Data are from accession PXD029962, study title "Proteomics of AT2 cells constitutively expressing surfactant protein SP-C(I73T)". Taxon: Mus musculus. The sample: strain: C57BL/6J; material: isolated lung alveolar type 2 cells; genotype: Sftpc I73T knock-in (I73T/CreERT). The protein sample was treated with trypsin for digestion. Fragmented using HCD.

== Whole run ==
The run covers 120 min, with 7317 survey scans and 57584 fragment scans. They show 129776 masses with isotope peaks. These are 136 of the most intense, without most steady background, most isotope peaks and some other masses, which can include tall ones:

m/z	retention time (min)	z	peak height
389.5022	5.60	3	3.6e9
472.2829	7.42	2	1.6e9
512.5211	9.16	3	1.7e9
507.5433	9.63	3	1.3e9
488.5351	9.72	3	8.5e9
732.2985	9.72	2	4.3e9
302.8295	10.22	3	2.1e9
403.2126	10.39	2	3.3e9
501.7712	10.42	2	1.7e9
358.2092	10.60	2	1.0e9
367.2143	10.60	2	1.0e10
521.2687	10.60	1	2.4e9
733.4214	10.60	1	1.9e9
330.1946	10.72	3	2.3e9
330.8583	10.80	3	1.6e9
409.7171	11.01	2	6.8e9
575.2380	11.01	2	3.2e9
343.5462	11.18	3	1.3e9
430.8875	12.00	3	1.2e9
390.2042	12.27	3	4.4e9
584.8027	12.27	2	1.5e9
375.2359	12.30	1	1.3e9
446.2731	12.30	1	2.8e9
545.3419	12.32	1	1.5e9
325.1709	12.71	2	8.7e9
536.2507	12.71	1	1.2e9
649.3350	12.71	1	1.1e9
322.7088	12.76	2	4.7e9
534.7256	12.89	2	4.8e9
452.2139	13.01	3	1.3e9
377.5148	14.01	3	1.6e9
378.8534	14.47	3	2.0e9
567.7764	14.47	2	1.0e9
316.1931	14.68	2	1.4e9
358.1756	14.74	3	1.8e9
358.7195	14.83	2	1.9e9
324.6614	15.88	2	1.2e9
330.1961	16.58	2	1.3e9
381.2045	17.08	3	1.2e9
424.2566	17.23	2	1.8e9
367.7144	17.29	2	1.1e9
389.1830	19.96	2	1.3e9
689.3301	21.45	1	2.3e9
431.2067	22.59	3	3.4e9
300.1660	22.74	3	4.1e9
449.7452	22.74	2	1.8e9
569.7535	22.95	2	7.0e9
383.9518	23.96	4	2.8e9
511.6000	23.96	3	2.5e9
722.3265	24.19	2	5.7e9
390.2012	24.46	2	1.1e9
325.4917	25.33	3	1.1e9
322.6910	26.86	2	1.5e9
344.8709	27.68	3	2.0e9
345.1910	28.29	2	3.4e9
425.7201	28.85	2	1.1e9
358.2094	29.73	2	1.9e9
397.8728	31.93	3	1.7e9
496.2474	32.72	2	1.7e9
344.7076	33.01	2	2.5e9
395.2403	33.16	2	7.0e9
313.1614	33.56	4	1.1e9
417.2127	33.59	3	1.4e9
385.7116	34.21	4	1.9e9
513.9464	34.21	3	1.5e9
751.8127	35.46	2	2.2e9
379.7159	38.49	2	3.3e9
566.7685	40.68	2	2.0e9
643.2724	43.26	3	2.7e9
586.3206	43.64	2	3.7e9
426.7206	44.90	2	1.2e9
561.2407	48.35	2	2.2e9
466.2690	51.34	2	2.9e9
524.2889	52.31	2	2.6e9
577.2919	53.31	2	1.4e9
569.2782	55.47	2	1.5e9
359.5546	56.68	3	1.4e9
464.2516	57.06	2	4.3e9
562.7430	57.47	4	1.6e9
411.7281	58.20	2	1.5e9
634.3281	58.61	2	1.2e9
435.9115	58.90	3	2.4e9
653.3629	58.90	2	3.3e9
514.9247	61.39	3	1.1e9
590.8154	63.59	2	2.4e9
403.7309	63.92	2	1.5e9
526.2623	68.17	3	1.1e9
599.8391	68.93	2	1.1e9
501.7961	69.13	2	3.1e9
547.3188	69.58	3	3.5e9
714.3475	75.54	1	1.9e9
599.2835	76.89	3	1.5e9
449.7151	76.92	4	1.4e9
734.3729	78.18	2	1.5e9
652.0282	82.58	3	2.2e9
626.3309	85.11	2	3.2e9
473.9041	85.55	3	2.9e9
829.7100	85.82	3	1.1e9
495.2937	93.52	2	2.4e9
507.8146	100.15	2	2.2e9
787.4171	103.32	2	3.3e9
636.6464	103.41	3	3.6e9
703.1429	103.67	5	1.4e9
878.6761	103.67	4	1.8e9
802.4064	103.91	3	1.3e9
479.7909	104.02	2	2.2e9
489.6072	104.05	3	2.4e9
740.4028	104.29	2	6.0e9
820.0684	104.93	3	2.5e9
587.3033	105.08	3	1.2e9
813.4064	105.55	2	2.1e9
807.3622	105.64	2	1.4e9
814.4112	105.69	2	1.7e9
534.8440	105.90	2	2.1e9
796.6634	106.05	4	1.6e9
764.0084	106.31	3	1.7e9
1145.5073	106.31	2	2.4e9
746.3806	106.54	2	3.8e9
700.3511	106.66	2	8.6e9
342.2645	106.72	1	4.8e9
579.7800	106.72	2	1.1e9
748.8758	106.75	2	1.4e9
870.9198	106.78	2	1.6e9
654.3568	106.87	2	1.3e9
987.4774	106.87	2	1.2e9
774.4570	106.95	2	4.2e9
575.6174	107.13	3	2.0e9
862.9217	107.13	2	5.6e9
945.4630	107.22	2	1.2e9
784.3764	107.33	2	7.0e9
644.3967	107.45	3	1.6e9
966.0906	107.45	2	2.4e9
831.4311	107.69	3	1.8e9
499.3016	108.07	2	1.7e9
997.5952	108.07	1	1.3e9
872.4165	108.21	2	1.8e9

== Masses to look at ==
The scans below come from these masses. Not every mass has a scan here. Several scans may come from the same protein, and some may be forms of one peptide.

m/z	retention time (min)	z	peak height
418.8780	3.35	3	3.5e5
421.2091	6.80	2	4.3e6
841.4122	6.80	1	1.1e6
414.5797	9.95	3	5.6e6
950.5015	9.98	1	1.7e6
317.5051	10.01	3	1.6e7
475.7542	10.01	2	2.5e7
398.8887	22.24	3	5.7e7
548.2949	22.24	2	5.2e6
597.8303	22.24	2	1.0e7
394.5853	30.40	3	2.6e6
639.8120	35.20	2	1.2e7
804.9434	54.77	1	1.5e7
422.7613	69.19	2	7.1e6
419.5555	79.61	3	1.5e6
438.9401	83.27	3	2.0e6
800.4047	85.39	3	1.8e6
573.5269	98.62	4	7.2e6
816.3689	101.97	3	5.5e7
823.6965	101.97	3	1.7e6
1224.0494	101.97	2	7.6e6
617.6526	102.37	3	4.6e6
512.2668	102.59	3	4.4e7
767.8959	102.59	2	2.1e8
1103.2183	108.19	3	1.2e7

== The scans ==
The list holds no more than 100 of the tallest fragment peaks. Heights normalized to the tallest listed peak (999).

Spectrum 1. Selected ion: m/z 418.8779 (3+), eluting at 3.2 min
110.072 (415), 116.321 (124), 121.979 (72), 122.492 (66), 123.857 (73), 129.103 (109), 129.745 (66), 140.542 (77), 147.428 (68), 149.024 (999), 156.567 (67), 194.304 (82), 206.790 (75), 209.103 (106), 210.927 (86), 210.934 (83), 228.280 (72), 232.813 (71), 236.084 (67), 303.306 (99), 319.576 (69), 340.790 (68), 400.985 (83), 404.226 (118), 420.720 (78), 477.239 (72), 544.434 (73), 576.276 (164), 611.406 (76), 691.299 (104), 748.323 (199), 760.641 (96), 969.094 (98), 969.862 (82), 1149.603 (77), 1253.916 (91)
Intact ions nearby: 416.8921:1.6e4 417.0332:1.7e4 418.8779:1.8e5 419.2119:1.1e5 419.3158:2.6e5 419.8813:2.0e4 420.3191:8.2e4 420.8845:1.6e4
Candidate sequences:
1. KAVAHGDGDTQR (0.90)
Protein: Fatty acid synthase (Fasn, P19096)
Marked peaks:
404.226  y3
576.276  y5
691.299  y6
748.323  y7
110.072  imm. H

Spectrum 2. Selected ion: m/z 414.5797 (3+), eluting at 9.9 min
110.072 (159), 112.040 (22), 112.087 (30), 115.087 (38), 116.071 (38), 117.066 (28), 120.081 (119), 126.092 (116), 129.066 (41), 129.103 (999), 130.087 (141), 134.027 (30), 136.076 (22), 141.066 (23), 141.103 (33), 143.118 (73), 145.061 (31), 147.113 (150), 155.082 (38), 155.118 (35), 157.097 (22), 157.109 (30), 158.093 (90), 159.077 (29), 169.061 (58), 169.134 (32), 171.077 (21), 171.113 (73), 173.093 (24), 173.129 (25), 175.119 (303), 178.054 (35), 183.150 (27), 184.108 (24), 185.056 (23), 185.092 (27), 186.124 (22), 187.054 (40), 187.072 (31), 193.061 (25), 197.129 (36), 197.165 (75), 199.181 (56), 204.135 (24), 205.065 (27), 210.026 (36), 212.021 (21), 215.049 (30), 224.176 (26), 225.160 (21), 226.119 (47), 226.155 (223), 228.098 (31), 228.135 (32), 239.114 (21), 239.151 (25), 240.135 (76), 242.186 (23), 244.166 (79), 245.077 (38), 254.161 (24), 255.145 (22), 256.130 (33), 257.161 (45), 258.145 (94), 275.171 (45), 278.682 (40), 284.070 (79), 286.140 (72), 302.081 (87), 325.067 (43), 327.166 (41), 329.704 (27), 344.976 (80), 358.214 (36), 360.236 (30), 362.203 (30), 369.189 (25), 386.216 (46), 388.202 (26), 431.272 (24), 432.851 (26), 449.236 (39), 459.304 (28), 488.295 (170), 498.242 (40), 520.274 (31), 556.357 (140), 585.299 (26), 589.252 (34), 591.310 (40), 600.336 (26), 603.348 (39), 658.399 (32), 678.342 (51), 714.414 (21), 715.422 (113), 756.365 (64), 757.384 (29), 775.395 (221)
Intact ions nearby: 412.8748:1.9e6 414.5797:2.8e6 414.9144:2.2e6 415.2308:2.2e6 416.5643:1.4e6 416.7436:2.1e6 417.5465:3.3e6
Candidate sequences:
1. KLPKPSAASSQK (0.99)
Protein: Isoform 2 of Outer dense fiber protein 2 (Odf2, A3KGV1-2) (or a close relative)
Marked peaks:
147.113  y1
275.171  y2
362.203  y3
449.236  y4
520.274  y5
591.310  y6
678.342  y7
775.395  y8
388.202  y8 2+
242.186  b2
129.103  y1-H2O
130.087  y1-NH3
257.161  y2-H2O
258.145  y2-NH3
173.093  y3-NH3 2+
757.384  y8-H2O
224.176  b2-H2O
225.160  b2-NH3

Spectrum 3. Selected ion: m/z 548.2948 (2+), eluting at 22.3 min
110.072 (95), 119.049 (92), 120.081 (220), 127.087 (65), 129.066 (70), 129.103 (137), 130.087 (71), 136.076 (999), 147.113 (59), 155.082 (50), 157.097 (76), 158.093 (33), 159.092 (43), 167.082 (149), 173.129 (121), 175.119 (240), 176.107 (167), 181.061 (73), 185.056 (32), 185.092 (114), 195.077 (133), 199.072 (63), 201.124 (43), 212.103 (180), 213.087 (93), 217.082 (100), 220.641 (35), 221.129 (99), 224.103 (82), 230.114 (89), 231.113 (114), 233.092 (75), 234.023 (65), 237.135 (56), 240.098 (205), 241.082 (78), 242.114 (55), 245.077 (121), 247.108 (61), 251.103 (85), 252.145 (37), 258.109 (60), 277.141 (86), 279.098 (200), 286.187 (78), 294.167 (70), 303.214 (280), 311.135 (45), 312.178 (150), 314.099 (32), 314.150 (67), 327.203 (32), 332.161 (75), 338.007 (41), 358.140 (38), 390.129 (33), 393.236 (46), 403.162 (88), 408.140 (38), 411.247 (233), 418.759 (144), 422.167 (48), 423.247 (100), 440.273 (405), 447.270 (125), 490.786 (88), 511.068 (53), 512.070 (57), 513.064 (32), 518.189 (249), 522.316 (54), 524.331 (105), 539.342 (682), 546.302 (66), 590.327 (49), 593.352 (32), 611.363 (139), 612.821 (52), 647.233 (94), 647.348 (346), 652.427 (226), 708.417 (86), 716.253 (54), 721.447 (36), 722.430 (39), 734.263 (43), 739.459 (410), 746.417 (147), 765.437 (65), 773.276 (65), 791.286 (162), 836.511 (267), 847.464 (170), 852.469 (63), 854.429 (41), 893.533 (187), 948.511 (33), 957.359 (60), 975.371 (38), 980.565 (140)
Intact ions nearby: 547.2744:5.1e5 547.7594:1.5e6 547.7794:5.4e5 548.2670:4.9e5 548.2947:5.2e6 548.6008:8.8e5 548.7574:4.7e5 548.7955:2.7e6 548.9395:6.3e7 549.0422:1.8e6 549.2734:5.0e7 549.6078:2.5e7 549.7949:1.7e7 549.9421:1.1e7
Candidate sequences:
1. FTTVGSAEKR (0.99)
Protein: Fatty acid synthase (Fasn, P19096)
Marked peaks:
175.119  y1
303.214  y2
590.327  y5
647.348  y6
746.417  y7
847.464  y8
948.511  y9
158.093  y1-NH3
286.187  y2-NH3
231.113  b2-H2O
332.161  b3-H2O
221.129  a2
120.081  imm. F

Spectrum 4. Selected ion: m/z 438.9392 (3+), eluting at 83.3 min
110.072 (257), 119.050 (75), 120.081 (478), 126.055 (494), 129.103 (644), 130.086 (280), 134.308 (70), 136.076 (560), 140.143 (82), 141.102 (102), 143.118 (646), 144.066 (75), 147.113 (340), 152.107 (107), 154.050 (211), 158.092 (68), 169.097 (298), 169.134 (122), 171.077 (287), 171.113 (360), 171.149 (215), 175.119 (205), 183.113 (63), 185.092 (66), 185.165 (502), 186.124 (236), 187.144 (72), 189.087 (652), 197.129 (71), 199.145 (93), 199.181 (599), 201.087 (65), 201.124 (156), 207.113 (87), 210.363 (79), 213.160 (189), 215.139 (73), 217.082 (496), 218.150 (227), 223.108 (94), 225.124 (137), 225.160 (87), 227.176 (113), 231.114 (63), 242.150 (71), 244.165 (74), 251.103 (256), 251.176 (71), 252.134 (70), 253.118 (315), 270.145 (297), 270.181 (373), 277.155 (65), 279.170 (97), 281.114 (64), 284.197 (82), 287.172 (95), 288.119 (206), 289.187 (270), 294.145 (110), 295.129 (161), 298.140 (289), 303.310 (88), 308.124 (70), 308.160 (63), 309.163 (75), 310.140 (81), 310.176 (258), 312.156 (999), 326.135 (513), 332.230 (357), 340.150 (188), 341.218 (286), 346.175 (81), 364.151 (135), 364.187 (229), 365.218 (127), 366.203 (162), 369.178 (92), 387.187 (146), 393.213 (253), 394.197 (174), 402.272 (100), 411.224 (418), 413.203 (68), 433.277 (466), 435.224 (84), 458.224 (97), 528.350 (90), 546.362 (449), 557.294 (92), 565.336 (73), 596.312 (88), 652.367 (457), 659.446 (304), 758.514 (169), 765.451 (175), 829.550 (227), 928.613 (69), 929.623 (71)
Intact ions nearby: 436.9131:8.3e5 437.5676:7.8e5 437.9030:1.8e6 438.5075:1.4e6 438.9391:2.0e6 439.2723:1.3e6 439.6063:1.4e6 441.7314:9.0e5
Candidate sequences:
1. SEAVVAVLLTK[+57.0215]K (0.90)
Protein: Fatty acid synthase (Fasn, P19096)
Marked peaks:
147.113  y1
332.230  y2
433.277  y3
546.362  y4
659.446  y5
758.514  y6
829.550  y7
928.613  y8
217.082  b2
288.119  b3
387.187  b4
557.294  b6
129.103  y1-H2O
130.086  y1-NH3
528.350  y4-H2O
369.178  b4-H2O
189.087  a2
270.181  int(AVV)
284.197  int(AVL)
341.218  int(AVVA)
929.623  y8 isotope

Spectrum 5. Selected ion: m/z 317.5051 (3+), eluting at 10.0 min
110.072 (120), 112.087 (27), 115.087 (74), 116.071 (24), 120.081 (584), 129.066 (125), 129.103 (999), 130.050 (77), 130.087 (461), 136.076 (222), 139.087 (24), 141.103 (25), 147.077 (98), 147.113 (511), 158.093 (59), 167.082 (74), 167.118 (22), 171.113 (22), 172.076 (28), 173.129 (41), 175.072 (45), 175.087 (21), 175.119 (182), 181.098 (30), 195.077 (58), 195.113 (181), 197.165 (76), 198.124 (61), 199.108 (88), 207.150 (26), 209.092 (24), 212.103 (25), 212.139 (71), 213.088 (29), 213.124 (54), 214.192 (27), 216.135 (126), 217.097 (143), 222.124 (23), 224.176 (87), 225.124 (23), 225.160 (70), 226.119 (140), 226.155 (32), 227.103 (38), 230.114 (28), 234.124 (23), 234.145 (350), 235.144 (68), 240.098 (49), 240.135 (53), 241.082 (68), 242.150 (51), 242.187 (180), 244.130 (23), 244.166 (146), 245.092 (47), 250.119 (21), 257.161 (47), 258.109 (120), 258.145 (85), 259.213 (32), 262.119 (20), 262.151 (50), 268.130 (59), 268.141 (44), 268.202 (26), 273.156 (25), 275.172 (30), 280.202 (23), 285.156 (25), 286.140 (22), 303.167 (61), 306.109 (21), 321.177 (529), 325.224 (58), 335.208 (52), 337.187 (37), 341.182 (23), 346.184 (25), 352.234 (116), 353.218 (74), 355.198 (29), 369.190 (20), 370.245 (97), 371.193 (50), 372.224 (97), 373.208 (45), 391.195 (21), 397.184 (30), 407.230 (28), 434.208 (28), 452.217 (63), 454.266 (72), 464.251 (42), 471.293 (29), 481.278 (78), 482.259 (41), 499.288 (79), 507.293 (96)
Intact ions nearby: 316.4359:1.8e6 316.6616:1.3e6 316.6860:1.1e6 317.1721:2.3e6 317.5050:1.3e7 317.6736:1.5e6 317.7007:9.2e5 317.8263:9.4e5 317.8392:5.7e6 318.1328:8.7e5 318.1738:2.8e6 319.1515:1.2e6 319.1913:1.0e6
Candidate sequences:
1. KLQEMSSK (0.99)
Protein: Fatty acid synthase (Fasn, P19096)
Marked peaks:
147.113  y1
234.145  y2
321.177  y3
452.217  y4
242.187  b2
370.245  b3
499.288  b4
129.103  y1-H2O
130.087  y1-NH3
216.135  y2-H2O
303.167  y3-H2O
434.208  y4-H2O
224.176  b2-H2O
225.160  b2-NH3
352.234  b3-H2O
353.218  b3-NH3
481.278  b4-H2O
482.259  b4-NH3
214.192  a2
471.293  a4
371.193  int(LQE)

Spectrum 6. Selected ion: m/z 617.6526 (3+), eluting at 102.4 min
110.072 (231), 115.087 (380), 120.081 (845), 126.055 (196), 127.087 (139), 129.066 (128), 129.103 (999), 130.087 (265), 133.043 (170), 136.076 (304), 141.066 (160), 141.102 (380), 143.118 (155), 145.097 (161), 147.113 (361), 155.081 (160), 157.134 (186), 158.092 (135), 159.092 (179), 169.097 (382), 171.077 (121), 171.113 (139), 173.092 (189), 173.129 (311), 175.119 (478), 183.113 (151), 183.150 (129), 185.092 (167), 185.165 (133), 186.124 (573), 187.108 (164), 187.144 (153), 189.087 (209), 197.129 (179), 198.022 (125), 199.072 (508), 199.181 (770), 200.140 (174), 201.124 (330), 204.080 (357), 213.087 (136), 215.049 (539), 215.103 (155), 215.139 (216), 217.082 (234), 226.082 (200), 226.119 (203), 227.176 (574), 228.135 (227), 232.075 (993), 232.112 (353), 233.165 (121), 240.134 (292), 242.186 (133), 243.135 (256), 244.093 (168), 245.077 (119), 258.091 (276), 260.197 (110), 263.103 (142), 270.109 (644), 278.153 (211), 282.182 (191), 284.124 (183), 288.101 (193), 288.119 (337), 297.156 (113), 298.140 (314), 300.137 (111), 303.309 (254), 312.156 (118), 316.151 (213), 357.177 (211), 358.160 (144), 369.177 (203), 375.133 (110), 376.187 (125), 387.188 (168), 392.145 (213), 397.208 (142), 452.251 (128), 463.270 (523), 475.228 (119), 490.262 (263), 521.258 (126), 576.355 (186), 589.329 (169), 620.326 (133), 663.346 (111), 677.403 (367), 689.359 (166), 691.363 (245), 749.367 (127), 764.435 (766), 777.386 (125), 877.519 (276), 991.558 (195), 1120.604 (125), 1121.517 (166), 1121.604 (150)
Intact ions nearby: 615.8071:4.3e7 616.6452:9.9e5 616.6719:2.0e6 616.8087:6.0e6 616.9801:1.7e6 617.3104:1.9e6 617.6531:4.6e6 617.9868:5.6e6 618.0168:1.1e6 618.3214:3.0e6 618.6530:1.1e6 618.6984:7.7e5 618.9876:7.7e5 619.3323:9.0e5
Candidate sequences:
1. AC[+57.0215]VDTALENLSTLK[+57.0215]MK (0.75)
Protein: Fatty acid synthase (Fasn, P19096), if the peptide is right
Marked peaks:
147.113  y1
278.153  y2
463.270  y3
576.355  y4
677.403  y5
764.435  y6
877.519  y7
991.558  y8
1120.604  y9
232.075  b2
129.103  y1-H2O
130.087  y1-NH3
204.080  a2
133.043  imm. C(cam)
1121.604  y9 isotope

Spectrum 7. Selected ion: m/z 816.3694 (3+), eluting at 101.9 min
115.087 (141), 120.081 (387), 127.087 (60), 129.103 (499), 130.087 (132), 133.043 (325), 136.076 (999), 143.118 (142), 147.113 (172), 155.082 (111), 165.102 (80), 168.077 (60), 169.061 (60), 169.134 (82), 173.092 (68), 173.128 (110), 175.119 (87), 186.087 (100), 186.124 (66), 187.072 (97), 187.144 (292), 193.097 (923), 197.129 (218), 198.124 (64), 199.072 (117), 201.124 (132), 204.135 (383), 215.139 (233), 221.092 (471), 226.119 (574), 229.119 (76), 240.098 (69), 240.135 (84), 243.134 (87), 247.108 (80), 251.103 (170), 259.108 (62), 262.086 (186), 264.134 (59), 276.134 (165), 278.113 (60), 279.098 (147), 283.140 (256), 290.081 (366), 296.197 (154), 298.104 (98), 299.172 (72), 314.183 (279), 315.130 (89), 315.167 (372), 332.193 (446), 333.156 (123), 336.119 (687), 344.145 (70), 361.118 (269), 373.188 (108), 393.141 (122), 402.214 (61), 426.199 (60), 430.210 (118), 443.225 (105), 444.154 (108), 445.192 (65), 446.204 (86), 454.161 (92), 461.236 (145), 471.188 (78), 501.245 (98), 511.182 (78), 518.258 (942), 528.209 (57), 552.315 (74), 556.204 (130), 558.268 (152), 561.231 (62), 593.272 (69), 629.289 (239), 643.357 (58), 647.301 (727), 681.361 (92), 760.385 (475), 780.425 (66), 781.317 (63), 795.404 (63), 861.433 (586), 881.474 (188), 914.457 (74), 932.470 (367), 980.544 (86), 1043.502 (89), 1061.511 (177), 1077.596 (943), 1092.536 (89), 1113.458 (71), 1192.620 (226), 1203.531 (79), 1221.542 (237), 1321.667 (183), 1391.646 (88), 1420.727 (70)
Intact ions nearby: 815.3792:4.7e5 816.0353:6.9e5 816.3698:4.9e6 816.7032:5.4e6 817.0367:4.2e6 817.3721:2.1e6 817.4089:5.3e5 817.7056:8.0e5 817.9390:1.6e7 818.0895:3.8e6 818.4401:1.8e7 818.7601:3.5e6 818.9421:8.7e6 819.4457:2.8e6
Candidate sequences:
1. GYDYGPQFQGIC[+57.0215]EATLEGEQGK (0.99)
Protein: Fatty acid synthase (Fasn, P19096)
Marked peaks:
147.113  y1
204.135  y2
332.193  y3
461.236  y4
518.258  y5
647.301  y6
760.385  y7
861.433  y8
932.470  y9
1061.511  y10
1221.542  y11
1391.646  y13
221.092  b2
336.119  b3
556.204  b5
781.317  b7
1113.458  b10
129.103  y1-H2O
130.087  y1-NH3
186.124  y2-H2O
314.183  y3-H2O
315.167  y3-NH3
443.225  y4-H2O
629.289  y6-H2O
914.457  y9-H2O
1043.502  y10-H2O
1203.531  y11-H2O
193.097  a2
528.209  a5
127.087  int(GP-CO)
155.082  int(GP)
169.061  int(EG-H2O)
173.092  int(AT)
186.087  int(QG)
187.072  int(EG)
187.144  int(TL-CO)
197.129  int(TL-H2O)
198.124  int(PQ-CO)
215.139  int(TL)
226.119  int(PQ)
243.134  int(LE)
251.103  int(YD-CO)
262.086  int(C[+57.0215]E-CO)
276.134  int(QF)
279.098  int(YD)
283.140  int(GPQ)
290.081  int(C[+57.0215]E)
299.172  int(QGI)
315.130  int(GEQ)
333.156  int(FQG)
361.118  int(C[+57.0215]EA)
373.188  int(PQF)
430.210  int(GPQF)
446.204  int(YGPQ)
501.245  int(PQFQ)
558.268  int(PQFQG)
120.081  imm. F
133.043  imm. C(cam)
136.076  imm. Y

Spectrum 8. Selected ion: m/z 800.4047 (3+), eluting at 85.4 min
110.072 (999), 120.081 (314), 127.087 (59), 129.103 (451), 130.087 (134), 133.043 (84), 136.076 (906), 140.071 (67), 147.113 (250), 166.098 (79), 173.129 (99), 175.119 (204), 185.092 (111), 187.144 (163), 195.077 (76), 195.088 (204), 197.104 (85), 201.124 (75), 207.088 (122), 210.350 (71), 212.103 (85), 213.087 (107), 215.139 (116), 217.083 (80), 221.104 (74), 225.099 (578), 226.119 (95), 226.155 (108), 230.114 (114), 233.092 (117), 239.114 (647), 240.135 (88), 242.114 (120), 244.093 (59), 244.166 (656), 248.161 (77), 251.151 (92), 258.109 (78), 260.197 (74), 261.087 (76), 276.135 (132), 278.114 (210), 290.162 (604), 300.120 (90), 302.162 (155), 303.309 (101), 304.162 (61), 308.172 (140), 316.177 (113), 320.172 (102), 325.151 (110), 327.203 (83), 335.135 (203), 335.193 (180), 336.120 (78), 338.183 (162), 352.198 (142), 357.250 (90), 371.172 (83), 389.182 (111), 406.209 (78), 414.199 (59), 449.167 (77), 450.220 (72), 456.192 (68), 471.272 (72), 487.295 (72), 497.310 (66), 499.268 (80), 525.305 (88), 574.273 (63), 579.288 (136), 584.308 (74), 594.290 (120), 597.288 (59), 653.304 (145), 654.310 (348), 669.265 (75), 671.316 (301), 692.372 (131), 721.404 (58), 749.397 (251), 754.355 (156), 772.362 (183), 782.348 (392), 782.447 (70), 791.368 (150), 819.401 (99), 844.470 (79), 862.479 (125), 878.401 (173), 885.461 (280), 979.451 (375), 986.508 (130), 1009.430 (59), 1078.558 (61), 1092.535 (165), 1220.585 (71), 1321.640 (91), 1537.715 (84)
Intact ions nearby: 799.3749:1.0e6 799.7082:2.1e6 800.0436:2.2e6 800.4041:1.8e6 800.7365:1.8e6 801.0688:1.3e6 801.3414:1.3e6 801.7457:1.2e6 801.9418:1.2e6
Candidate sequences:
1. HSLPSGLGLSETQITSHGFDSTK (0.99)
Protein: Arfaptin-1 (Arfip1, G5E8V9)
Marked peaks:
147.113  y1
248.161  y2
335.193  y3
450.220  y4
597.288  y5
654.310  y6
791.368  y7
878.401  y8
979.451  y9
1092.535  y10
1220.585  y11
1321.640  y12
1537.715  y14
225.099  b2
338.183  b3
579.288  b6
692.372  b7
749.397  b8
862.479  b9
1078.558  b11
129.103  y1-H2O
130.087  y1-NH3
207.088  b2-H2O
320.172  b3-H2O
844.470  b9-H2O
197.104  a2
721.404  a8
242.114  int(PSG)
525.305  int(PSGLGL)
110.072  imm. H
120.081  imm. F

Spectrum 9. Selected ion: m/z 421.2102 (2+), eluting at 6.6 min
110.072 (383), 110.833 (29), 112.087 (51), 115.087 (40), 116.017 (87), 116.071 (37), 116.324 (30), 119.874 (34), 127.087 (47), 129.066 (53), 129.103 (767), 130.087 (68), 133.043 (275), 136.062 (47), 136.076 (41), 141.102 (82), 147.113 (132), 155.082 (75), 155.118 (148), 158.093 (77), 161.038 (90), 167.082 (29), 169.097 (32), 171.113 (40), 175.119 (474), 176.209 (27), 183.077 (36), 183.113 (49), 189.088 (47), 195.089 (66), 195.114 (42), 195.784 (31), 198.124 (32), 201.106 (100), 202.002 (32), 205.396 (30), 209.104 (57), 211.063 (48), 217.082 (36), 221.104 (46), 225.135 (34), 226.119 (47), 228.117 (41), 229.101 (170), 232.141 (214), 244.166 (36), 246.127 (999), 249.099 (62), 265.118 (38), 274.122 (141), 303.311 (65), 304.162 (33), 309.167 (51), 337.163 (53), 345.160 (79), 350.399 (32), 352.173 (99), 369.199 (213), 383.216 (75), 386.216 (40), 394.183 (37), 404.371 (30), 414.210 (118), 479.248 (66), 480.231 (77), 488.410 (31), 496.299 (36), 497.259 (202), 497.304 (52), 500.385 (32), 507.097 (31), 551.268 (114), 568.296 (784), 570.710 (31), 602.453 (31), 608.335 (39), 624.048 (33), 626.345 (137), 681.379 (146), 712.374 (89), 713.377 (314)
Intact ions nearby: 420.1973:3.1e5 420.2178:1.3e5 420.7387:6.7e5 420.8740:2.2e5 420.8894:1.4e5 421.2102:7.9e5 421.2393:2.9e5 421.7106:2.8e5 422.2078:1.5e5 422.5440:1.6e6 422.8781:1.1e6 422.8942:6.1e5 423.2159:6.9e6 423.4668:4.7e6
Candidate sequences:
1. C[+57.0215]LAQHGR (0.99)
Protein: Fatty acid synthase (Fasn, P19096)
Marked peaks:
175.119  y1
232.141  y2
369.199  y3
497.259  y4
568.296  y5
681.379  y6
274.122  b2
345.160  b3
158.093  y1-NH3
352.173  y3-NH3
479.248  y4-H2O
480.231  y4-NH3
551.268  y5-NH3
133.043  a1
246.127  a2
195.089  int(HG)
337.163  int(AQH)
394.183  int(AQHG)
110.072  imm. H
112.087  imm. R-NH3

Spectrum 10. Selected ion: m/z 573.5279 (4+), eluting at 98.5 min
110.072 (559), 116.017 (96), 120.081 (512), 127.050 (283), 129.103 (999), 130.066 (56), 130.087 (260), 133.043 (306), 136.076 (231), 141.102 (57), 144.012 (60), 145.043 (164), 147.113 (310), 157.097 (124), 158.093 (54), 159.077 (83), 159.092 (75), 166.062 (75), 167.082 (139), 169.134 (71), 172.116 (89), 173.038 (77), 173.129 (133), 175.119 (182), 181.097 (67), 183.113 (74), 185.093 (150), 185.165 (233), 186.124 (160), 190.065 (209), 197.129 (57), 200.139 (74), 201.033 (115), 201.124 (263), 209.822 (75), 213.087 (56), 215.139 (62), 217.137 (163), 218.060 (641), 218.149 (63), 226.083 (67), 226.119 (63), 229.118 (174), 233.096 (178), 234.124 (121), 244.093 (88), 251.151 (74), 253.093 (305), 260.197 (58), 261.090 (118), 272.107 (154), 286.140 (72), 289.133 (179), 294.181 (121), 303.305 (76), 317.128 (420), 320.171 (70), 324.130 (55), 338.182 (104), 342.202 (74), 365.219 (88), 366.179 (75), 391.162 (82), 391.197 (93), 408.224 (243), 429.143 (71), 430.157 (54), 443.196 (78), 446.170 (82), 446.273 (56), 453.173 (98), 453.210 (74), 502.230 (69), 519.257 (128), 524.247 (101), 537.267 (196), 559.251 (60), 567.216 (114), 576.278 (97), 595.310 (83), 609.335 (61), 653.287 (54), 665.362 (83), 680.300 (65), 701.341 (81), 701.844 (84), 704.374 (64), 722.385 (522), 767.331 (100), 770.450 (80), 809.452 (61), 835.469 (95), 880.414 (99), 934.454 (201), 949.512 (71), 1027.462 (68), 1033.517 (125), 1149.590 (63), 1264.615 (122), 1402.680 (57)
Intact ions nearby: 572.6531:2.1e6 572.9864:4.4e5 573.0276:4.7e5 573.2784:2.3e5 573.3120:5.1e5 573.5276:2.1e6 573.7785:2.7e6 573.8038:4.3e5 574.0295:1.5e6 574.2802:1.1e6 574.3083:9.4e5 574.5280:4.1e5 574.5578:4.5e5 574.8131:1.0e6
Candidate sequences:
1. C[+57.0215]GVEMLSLHDAENIGKENFK (0.99)
Protein: Long-chain-fatty-acid--CoA ligase 5 (Acsl5, Q8JZR0)
Marked peaks:
147.113  y1
294.181  y2
408.224  y3
537.267  y4
665.362  y5
722.385  y6
835.469  y7
949.512  y8
1149.590  y10
1264.615  y11
701.341  y12 2+
218.060  b2
317.128  b3
446.170  b4
1027.462  b9
129.103  y1-H2O
130.087  y1-NH3
391.197  y3-NH3
519.257  y4-H2O
704.374  y6-H2O
133.043  a1
190.065  a2
289.133  a3
286.140  int(GVE)
320.171  int(SLH-H2O)
324.130  int(HDA)
338.182  int(SLH)
366.179  int(LHD)
391.162  int(ENF)
430.157  int(DAEN)
453.173  int(HDAE)
453.210  int(SLHD)
110.072  imm. H
120.081  imm. F
701.844  y12 2+ isotope

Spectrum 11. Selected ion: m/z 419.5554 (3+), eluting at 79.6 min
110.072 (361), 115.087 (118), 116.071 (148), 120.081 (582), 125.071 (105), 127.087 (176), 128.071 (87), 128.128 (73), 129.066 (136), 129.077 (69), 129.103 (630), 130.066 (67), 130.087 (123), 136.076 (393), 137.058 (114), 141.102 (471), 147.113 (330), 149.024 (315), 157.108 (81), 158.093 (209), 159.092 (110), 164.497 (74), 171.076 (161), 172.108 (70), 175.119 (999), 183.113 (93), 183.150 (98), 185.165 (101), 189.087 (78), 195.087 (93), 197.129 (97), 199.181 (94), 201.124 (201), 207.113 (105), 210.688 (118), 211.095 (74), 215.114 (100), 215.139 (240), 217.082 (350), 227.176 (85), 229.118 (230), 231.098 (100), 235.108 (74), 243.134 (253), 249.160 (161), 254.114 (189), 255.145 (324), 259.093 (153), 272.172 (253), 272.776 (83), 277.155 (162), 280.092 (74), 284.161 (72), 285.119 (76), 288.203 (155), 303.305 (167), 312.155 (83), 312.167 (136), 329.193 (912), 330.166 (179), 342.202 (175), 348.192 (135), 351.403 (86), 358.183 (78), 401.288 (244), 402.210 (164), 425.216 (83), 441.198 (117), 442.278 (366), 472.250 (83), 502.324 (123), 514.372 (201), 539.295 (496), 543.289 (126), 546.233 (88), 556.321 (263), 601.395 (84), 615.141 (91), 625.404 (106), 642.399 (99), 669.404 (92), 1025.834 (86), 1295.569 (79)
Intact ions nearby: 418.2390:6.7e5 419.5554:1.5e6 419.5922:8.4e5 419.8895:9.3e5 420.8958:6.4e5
Candidate sequences:
1. TDLEELNLGPR (0.99)
Protein: Arfaptin-1 (Arfip1, G5E8V9)
Marked peaks:
175.119  y1
272.172  y2
329.193  y3
442.278  y4
556.321  y5
669.404  y6
217.082  b2
330.166  b3
157.108  y1-H2O
158.093  y1-NH3
255.145  y2-NH3
312.167  y3-NH3
539.295  y5-NH3
312.155  b3-H2O
441.198  b4-H2O
189.087  a2

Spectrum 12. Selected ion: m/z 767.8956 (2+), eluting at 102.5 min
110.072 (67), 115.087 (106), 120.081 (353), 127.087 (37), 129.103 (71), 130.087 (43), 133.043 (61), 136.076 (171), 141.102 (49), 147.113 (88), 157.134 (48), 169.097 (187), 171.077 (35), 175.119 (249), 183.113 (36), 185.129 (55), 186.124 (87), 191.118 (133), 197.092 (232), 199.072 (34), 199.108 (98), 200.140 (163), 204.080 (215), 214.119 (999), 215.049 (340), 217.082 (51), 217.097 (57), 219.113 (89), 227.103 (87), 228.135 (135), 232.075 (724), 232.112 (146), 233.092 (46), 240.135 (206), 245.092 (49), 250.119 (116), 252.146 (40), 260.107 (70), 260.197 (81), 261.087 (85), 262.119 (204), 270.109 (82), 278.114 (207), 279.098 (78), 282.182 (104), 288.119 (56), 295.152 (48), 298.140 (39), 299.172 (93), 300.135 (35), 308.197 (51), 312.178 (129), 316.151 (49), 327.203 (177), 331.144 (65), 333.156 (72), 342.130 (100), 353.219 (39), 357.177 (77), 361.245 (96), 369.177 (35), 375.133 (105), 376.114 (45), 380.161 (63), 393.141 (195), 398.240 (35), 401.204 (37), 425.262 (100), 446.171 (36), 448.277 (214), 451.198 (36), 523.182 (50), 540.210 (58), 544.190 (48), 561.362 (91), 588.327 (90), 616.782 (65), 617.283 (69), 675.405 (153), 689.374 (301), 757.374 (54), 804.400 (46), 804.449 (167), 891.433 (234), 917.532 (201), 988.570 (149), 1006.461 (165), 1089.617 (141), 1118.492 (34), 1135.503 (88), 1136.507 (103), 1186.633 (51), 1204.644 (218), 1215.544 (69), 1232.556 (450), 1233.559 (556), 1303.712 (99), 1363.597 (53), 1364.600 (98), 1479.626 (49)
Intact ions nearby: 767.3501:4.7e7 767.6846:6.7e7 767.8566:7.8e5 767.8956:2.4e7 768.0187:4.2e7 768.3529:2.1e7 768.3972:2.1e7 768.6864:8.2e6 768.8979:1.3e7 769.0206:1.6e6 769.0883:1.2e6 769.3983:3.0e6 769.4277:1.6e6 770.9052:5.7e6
Candidate sequences:
1. AC[+57.0215]VDTALENLSTLK (0.99)
Protein: Fatty acid synthase (Fasn, P19096)
Marked peaks:
147.113  y1
260.197  y2
361.245  y3
448.277  y4
561.362  y5
675.405  y6
804.449  y7
917.532  y8
988.570  y9
1089.617  y10
1204.644  y11
1303.712  y12
232.075  b2
331.144  b3
446.171  b4
129.103  y1-H2O
130.087  y1-NH3
1186.633  y11-H2O
204.080  a2
270.109  int(DTA-H2O)
288.119  int(DTA)
298.140  int(VDT-H2O)
316.151  int(VDT)
357.177  int(LEN)
375.133  int(C[+57.0215]VD)
401.204  int(DTAL)
133.043  imm. C(cam)

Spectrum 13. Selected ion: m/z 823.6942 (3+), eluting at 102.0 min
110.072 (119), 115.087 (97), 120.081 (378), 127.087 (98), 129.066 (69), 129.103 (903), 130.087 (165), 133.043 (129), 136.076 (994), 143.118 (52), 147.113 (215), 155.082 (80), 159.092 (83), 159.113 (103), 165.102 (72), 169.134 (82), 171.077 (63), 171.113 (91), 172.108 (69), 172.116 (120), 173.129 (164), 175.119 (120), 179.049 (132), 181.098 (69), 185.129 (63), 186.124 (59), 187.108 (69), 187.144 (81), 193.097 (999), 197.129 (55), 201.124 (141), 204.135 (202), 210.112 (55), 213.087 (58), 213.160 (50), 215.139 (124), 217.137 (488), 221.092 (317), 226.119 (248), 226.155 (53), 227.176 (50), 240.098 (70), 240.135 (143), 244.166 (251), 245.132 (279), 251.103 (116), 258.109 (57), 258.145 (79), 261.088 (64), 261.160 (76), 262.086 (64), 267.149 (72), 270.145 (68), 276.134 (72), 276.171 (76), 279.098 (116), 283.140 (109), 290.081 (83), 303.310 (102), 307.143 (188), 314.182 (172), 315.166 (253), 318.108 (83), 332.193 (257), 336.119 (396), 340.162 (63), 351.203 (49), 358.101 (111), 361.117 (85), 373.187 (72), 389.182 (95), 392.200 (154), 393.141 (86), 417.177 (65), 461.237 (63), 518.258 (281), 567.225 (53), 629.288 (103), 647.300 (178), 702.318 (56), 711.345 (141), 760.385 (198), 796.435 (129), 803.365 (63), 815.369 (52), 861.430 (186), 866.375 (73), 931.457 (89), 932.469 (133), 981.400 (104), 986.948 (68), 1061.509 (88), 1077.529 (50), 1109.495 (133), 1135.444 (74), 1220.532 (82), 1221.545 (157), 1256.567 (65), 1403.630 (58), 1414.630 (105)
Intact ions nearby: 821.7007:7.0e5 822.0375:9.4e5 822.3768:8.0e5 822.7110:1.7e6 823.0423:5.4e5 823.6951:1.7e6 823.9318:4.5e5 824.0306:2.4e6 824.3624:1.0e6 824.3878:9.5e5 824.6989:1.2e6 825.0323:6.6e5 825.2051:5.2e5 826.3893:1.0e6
Relative to scan 7, this peptide measures about 21.97 Da heavier. The peaks in common include scan 7's y4, y5, y6, y7, y8, y9, y10 and y11. Shifted by that mass: that scan's b3 to 358.101, b10 to 1135.444.
Candidate sequences:
1. GYDYGPQFQGIC[+57.0215]EATLEGEQGK with a sodium ion in place of a proton (+21.982 Da); the site is not settled (0.90)
Protein: Fatty acid synthase (Fasn, P19096)
Marked peaks:
147.113  y1
204.135  y2
332.193  y3
461.237  y4
518.258  y5
647.300  y6
760.385  y7
861.430  y8
932.469  y9
1061.509  y10
1221.545  y11
221.092  b2
358.101  b3
1135.444  b10
129.103  y1-H2O
130.087  y1-NH3
186.124  y2-H2O
187.108  y2-NH3
314.182  y3-H2O
315.166  y3-NH3
629.288  y6-H2O
193.097  a2
283.140  int(GPQ)
361.117  int(C[+57.0215]EA)
373.187  int(PQF)
120.081  imm. F
133.043  imm. C(cam)
136.076  imm. Y

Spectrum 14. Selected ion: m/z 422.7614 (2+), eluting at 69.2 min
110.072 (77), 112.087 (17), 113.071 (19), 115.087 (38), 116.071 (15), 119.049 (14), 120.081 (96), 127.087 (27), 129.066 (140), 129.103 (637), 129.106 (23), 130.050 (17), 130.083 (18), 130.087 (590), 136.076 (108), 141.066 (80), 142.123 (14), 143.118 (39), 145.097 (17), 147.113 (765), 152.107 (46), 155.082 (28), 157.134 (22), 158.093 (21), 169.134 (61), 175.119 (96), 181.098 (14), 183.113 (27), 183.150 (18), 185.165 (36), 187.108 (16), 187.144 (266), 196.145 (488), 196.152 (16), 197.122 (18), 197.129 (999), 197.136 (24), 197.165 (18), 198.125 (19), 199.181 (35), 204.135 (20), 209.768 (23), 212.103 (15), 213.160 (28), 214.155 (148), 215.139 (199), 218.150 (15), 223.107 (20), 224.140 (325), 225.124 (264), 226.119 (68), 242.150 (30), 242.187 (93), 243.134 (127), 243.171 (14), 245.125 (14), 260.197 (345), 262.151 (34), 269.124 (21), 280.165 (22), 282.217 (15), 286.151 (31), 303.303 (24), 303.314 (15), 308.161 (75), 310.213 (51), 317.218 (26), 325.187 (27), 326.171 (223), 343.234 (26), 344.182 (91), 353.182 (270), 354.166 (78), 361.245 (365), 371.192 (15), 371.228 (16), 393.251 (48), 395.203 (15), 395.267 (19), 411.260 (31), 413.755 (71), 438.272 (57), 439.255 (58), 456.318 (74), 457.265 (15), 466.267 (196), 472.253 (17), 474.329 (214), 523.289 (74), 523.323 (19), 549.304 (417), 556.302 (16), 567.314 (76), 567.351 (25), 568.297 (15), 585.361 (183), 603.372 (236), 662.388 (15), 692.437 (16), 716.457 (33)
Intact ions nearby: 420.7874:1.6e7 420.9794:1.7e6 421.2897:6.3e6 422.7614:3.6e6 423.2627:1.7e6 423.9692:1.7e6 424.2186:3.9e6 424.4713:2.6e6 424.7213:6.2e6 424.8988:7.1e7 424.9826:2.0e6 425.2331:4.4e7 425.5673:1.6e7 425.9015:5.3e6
Candidate sequences:
1. QLELTLK (0.99)
Protein: Arfaptin-1 (Arfip1, G5E8V9)
Marked peaks:
147.113  y1
260.197  y2
361.245  y3
474.329  y4
603.372  y5
716.457  y6
242.150  b2
371.192  b3
129.103  y1-H2O
130.087  y1-NH3
242.187  y2-H2O
243.171  y2-NH3
343.234  y3-H2O
456.318  y4-H2O
585.361  y5-H2O
224.140  b2-H2O
225.124  b2-NH3
353.182  b3-H2O
354.166  b3-NH3
466.267  b4-H2O
567.314  b5-H2O
568.297  b5-NH3
214.155  a2
413.755  parent-H2O 2+
187.144  int(LT-CO)
197.129  int(LT-H2O)
215.139  int(LT)
243.134  int(LE)
326.171  int(ELT-H2O)
344.182  int(ELT)
457.265  int(LELT)

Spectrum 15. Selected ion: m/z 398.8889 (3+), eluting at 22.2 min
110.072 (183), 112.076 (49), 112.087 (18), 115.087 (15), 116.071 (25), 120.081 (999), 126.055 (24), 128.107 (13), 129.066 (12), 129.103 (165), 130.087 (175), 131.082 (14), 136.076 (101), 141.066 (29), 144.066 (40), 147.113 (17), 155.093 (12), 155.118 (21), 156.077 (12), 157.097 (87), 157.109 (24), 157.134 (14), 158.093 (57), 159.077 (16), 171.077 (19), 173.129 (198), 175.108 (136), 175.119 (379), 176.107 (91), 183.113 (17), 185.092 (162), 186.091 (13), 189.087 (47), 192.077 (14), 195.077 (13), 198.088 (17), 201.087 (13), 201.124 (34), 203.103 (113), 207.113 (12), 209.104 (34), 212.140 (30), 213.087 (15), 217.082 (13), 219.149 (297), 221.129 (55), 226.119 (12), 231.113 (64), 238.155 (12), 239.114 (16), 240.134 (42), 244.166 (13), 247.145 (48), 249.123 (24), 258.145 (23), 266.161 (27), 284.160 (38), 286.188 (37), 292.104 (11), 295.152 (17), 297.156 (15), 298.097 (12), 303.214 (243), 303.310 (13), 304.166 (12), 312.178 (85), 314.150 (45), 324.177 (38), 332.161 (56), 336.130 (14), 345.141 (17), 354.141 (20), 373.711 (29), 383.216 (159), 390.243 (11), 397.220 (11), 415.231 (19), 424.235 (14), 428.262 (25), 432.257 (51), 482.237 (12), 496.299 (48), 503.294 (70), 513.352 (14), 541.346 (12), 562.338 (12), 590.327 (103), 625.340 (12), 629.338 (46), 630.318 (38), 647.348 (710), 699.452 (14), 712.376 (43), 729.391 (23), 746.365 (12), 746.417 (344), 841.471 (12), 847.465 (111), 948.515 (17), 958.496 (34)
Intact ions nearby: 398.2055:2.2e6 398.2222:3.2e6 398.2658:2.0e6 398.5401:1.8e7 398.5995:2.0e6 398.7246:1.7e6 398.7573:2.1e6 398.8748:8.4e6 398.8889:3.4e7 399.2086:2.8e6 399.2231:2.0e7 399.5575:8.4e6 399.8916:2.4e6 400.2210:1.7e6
Against scan 3, the neutral mass is about 99.07 Da heavier. The two peak together, so the shorter may have broken off the longer in the ion source. Recurring here: scan 3's y1, y2, y5, y6, y7, y8 and y9.
Candidate sequences:
1. VFTTVGSAEKR (0.99)
Protein: Fatty acid synthase (Fasn, P19096)
Marked peaks:
175.119  y1
303.214  y2
432.257  y3
503.294  y4
590.327  y5
647.348  y6
324.177  y6 2+
746.417  y7
373.711  y7 2+
847.465  y8
424.235  y8 2+
948.515  y9
247.145  b2
157.109  y1-H2O
158.093  y1-NH3
286.188  y2-NH3
415.231  y3-NH3
629.338  y6-H2O
630.318  y6-NH3
729.391  y7-NH3
219.149  a2
129.103  int(VG-CO)
131.082  int(SA-CO)
141.066  int(SA-H2O)
157.097  int(VG)
159.077  int(SA)
173.129  int(TV-CO)
175.108  int(TT-CO)
183.113  int(TV-H2O)
185.092  int(TT-H2O)
201.087  int(AE)
201.124  int(TV)
203.103  int(TT)
221.129  int(FT-CO)
231.113  int(FT-H2O)
240.134  int(EK-H2O)
249.123  int(FT)
258.145  int(EK)
345.141  int(GSAE)
112.087  imm. R-NH3
120.081  imm. F
Likely interfering peptide: DTHKSEIAHR (3+, m/z 398.54): b2 217.082, y2 312.178, b3 354.141, y3 383.216, b4 482.237, y4 496.299, y5 625.340, y6 712.376

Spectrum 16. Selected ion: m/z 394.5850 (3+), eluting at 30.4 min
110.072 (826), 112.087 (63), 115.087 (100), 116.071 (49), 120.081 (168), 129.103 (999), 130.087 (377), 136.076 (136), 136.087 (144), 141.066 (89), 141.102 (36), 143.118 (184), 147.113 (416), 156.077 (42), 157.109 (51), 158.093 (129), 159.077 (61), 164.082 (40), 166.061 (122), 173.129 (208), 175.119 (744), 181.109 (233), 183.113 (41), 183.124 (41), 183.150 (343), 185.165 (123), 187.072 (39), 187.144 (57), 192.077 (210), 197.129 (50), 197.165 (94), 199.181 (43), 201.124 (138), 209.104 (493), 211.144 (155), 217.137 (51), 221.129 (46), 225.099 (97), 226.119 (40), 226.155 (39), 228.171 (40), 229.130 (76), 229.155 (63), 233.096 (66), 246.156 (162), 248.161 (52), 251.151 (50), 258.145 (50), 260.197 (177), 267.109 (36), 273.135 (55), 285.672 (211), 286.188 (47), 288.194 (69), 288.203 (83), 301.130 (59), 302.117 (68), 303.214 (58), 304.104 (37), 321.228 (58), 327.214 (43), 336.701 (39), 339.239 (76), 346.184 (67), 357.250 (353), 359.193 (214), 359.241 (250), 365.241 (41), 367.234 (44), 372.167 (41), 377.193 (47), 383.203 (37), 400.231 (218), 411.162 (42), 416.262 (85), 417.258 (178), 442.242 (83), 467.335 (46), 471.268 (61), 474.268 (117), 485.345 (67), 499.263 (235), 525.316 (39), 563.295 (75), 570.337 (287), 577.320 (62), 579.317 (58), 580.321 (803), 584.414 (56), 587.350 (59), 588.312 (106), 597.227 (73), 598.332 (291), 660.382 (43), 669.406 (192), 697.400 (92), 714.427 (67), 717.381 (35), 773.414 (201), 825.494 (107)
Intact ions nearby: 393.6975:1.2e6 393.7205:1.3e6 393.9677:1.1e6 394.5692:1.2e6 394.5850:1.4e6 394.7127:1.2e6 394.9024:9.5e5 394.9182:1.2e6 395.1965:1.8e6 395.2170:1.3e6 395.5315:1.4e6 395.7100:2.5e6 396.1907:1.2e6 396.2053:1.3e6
Candidate sequences:
1. GIRDGVVKPLK (0.99)
Protein: Fatty acid synthase (Fasn, P19096)
Marked peaks:
147.113  y1
260.197  y2
357.250  y3
485.345  y4
584.414  y5
327.214  b3
442.242  b4
499.263  b5
598.332  b6
697.400  b7
825.494  b8
129.103  y1-H2O
130.087  y1-NH3
339.239  y3-H2O
467.335  y4-H2O
580.321  b6-H2O
143.118  a2
471.268  a5
570.337  a6
669.406  a7
112.087  imm. R-NH3

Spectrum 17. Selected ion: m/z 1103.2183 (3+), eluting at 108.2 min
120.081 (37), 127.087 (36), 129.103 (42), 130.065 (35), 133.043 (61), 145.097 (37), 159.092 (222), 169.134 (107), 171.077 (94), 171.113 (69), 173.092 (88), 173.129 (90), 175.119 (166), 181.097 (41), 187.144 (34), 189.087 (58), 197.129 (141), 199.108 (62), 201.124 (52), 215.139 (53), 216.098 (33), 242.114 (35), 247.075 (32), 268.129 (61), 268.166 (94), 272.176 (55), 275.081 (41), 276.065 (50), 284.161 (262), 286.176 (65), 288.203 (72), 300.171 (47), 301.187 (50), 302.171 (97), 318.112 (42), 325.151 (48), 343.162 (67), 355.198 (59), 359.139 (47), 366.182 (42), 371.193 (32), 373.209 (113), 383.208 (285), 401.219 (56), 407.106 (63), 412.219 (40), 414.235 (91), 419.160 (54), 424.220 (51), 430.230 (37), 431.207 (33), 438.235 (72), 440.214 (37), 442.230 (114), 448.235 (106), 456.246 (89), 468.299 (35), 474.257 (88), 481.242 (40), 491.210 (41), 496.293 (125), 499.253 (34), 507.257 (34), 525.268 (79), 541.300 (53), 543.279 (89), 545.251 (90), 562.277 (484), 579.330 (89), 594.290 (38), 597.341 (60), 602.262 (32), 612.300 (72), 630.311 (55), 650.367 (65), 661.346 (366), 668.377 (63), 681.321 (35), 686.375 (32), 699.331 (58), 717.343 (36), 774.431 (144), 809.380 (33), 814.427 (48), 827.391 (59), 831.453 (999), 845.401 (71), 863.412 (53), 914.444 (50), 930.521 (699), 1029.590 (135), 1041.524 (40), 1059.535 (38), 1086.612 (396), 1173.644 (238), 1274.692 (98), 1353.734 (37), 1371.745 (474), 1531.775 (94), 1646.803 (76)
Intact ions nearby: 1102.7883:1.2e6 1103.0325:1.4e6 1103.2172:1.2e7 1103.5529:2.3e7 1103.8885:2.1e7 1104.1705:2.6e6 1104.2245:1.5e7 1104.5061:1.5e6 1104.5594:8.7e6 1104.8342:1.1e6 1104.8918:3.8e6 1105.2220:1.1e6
Candidate sequences:
1. STLATSSSQPVWLTAMDC[+57.0215]PTSGVVGLVNC[+57.0215]LR (0.99)
Protein: Fatty acid synthase (Fasn, P19096)
Marked peaks:
175.119  y1
288.203  y2
448.235  y3
562.277  y4
661.346  y5
774.431  y6
831.453  y7
930.521  y8
1029.590  y9
1086.612  y10
1173.644  y11
1274.692  y12
1371.745  y13
686.375  y13 2+
1531.775  y14
1646.803  y15
189.087  b2
302.171  b3
373.209  b4
474.257  b5
863.412  b9
1059.535  b11
431.207  y3-NH3
545.251  y4-NH3
814.427  y7-NH3
1353.734  y13-H2O
171.077  b2-H2O
284.161  b3-H2O
355.198  b4-H2O
456.246  b5-H2O
543.279  b6-H2O
630.311  b7-H2O
717.343  b8-H2O
845.401  b9-H2O
1041.524  b11-H2O
145.097  int(AT-CO)
169.134  int(PV-CO)
171.113  int(GL)
173.092  int(AT)
181.097  int(PT-H2O)
187.144  int(TL-CO)
197.129  int(PV)
199.108  int(PT)
215.139  int(TL)
216.098  int(SQ)
247.075  int(MD)
268.166  int(TLA-H2O)
272.176  int(WL-CO)
275.081  int(NC[+57.0215])
276.065  int(DC[+57.0215])
286.176  int(TLA)
300.171  int(WL)
318.112  int(AMD)
343.162  int(PTSG)
359.139  int(C[+57.0215]PT)
383.208  int(PVW)
401.219  int(WLT)
407.106  int(MDC[+57.0215])
412.219  int(SQPV)
419.160  int(TAMD)
442.230  int(PTSGV)
496.293  int(PVWL)
541.300  int(PTSGVV)
597.341  int(PVWLT)
668.377  int(PVWLTA)
133.043  imm. C(cam)
159.092  imm. W

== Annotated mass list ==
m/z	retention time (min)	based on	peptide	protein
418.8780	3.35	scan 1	KAVAHGDGDTQR	Fasn
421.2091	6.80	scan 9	C[+57.0215]LAQHGR	Fasn
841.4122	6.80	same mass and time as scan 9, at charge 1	C[+57.0215]LAQHGR	Fasn
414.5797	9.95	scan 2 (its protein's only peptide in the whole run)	KLPKPSAASSQK	Odf2 (or a close relative) (rests on one peptide)
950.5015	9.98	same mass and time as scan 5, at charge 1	KLQEMSSK	Fasn
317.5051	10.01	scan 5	KLQEMSSK	Fasn
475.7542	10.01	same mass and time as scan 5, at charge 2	KLQEMSSK	Fasn
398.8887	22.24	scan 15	VFTTVGSAEKR	Fasn
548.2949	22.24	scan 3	FTTVGSAEKR	Fasn
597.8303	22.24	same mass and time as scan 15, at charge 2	VFTTVGSAEKR	Fasn
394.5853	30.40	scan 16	GIRDGVVKPLK	Fasn
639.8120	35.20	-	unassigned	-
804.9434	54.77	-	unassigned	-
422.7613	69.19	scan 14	QLELTLK	Arfip1
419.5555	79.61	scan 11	TDLEELNLGPR	Arfip1
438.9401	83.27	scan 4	SEAVVAVLLTK[+57.0215]K	Fasn
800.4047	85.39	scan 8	HSLPSGLGLSETQITSHGFDSTK	Arfip1
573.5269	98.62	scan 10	C[+57.0215]GVEMLSLHDAENIGKENFK	Acsl5
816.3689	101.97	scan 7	GYDYGPQFQGIC[+57.0215]EATLEGEQGK	Fasn
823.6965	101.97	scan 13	GYDYGPQFQGIC[+57.0215]EATLEGEQGK with a sodium ion in place of a proton (+21.982 Da) (unlocalised)	Fasn
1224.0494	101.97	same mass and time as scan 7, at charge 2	GYDYGPQFQGIC[+57.0215]EATLEGEQGK	Fasn
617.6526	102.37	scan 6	AC[+57.0215]VDTALENLSTLK[+57.0215]MK (uncertain)	Fasn, if the peptide is right
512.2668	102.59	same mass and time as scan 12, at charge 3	AC[+57.0215]VDTALENLSTLK	Fasn
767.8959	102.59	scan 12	AC[+57.0215]VDTALENLSTLK	Fasn
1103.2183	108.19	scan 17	STLATSSSQPVWLTAMDC[+57.0215]PTSGVVGLVNC[+57.0215]LR	Fasn

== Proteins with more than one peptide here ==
- Scans 1, 3, 4, 5, 7, 9, 12, 13, 15, 16 and 17: 10 peptides of Fatty acid synthase (Fasn, P19096). These scans cover residues 225-236, 999-1020, 1221-1234, 1424-1454, 1688-1698, 1752-1758, 1810-1820, 2108-2119 and 2180-2187 of its 2504 residues. Scan 6 may belong here too.
- Scans 8, 11 and 14: 3 peptides of Arfaptin-1 (Arfip1, G5E8V9). These scans cover residues 35-57, 272-282 and 347-353 of its 373 residues.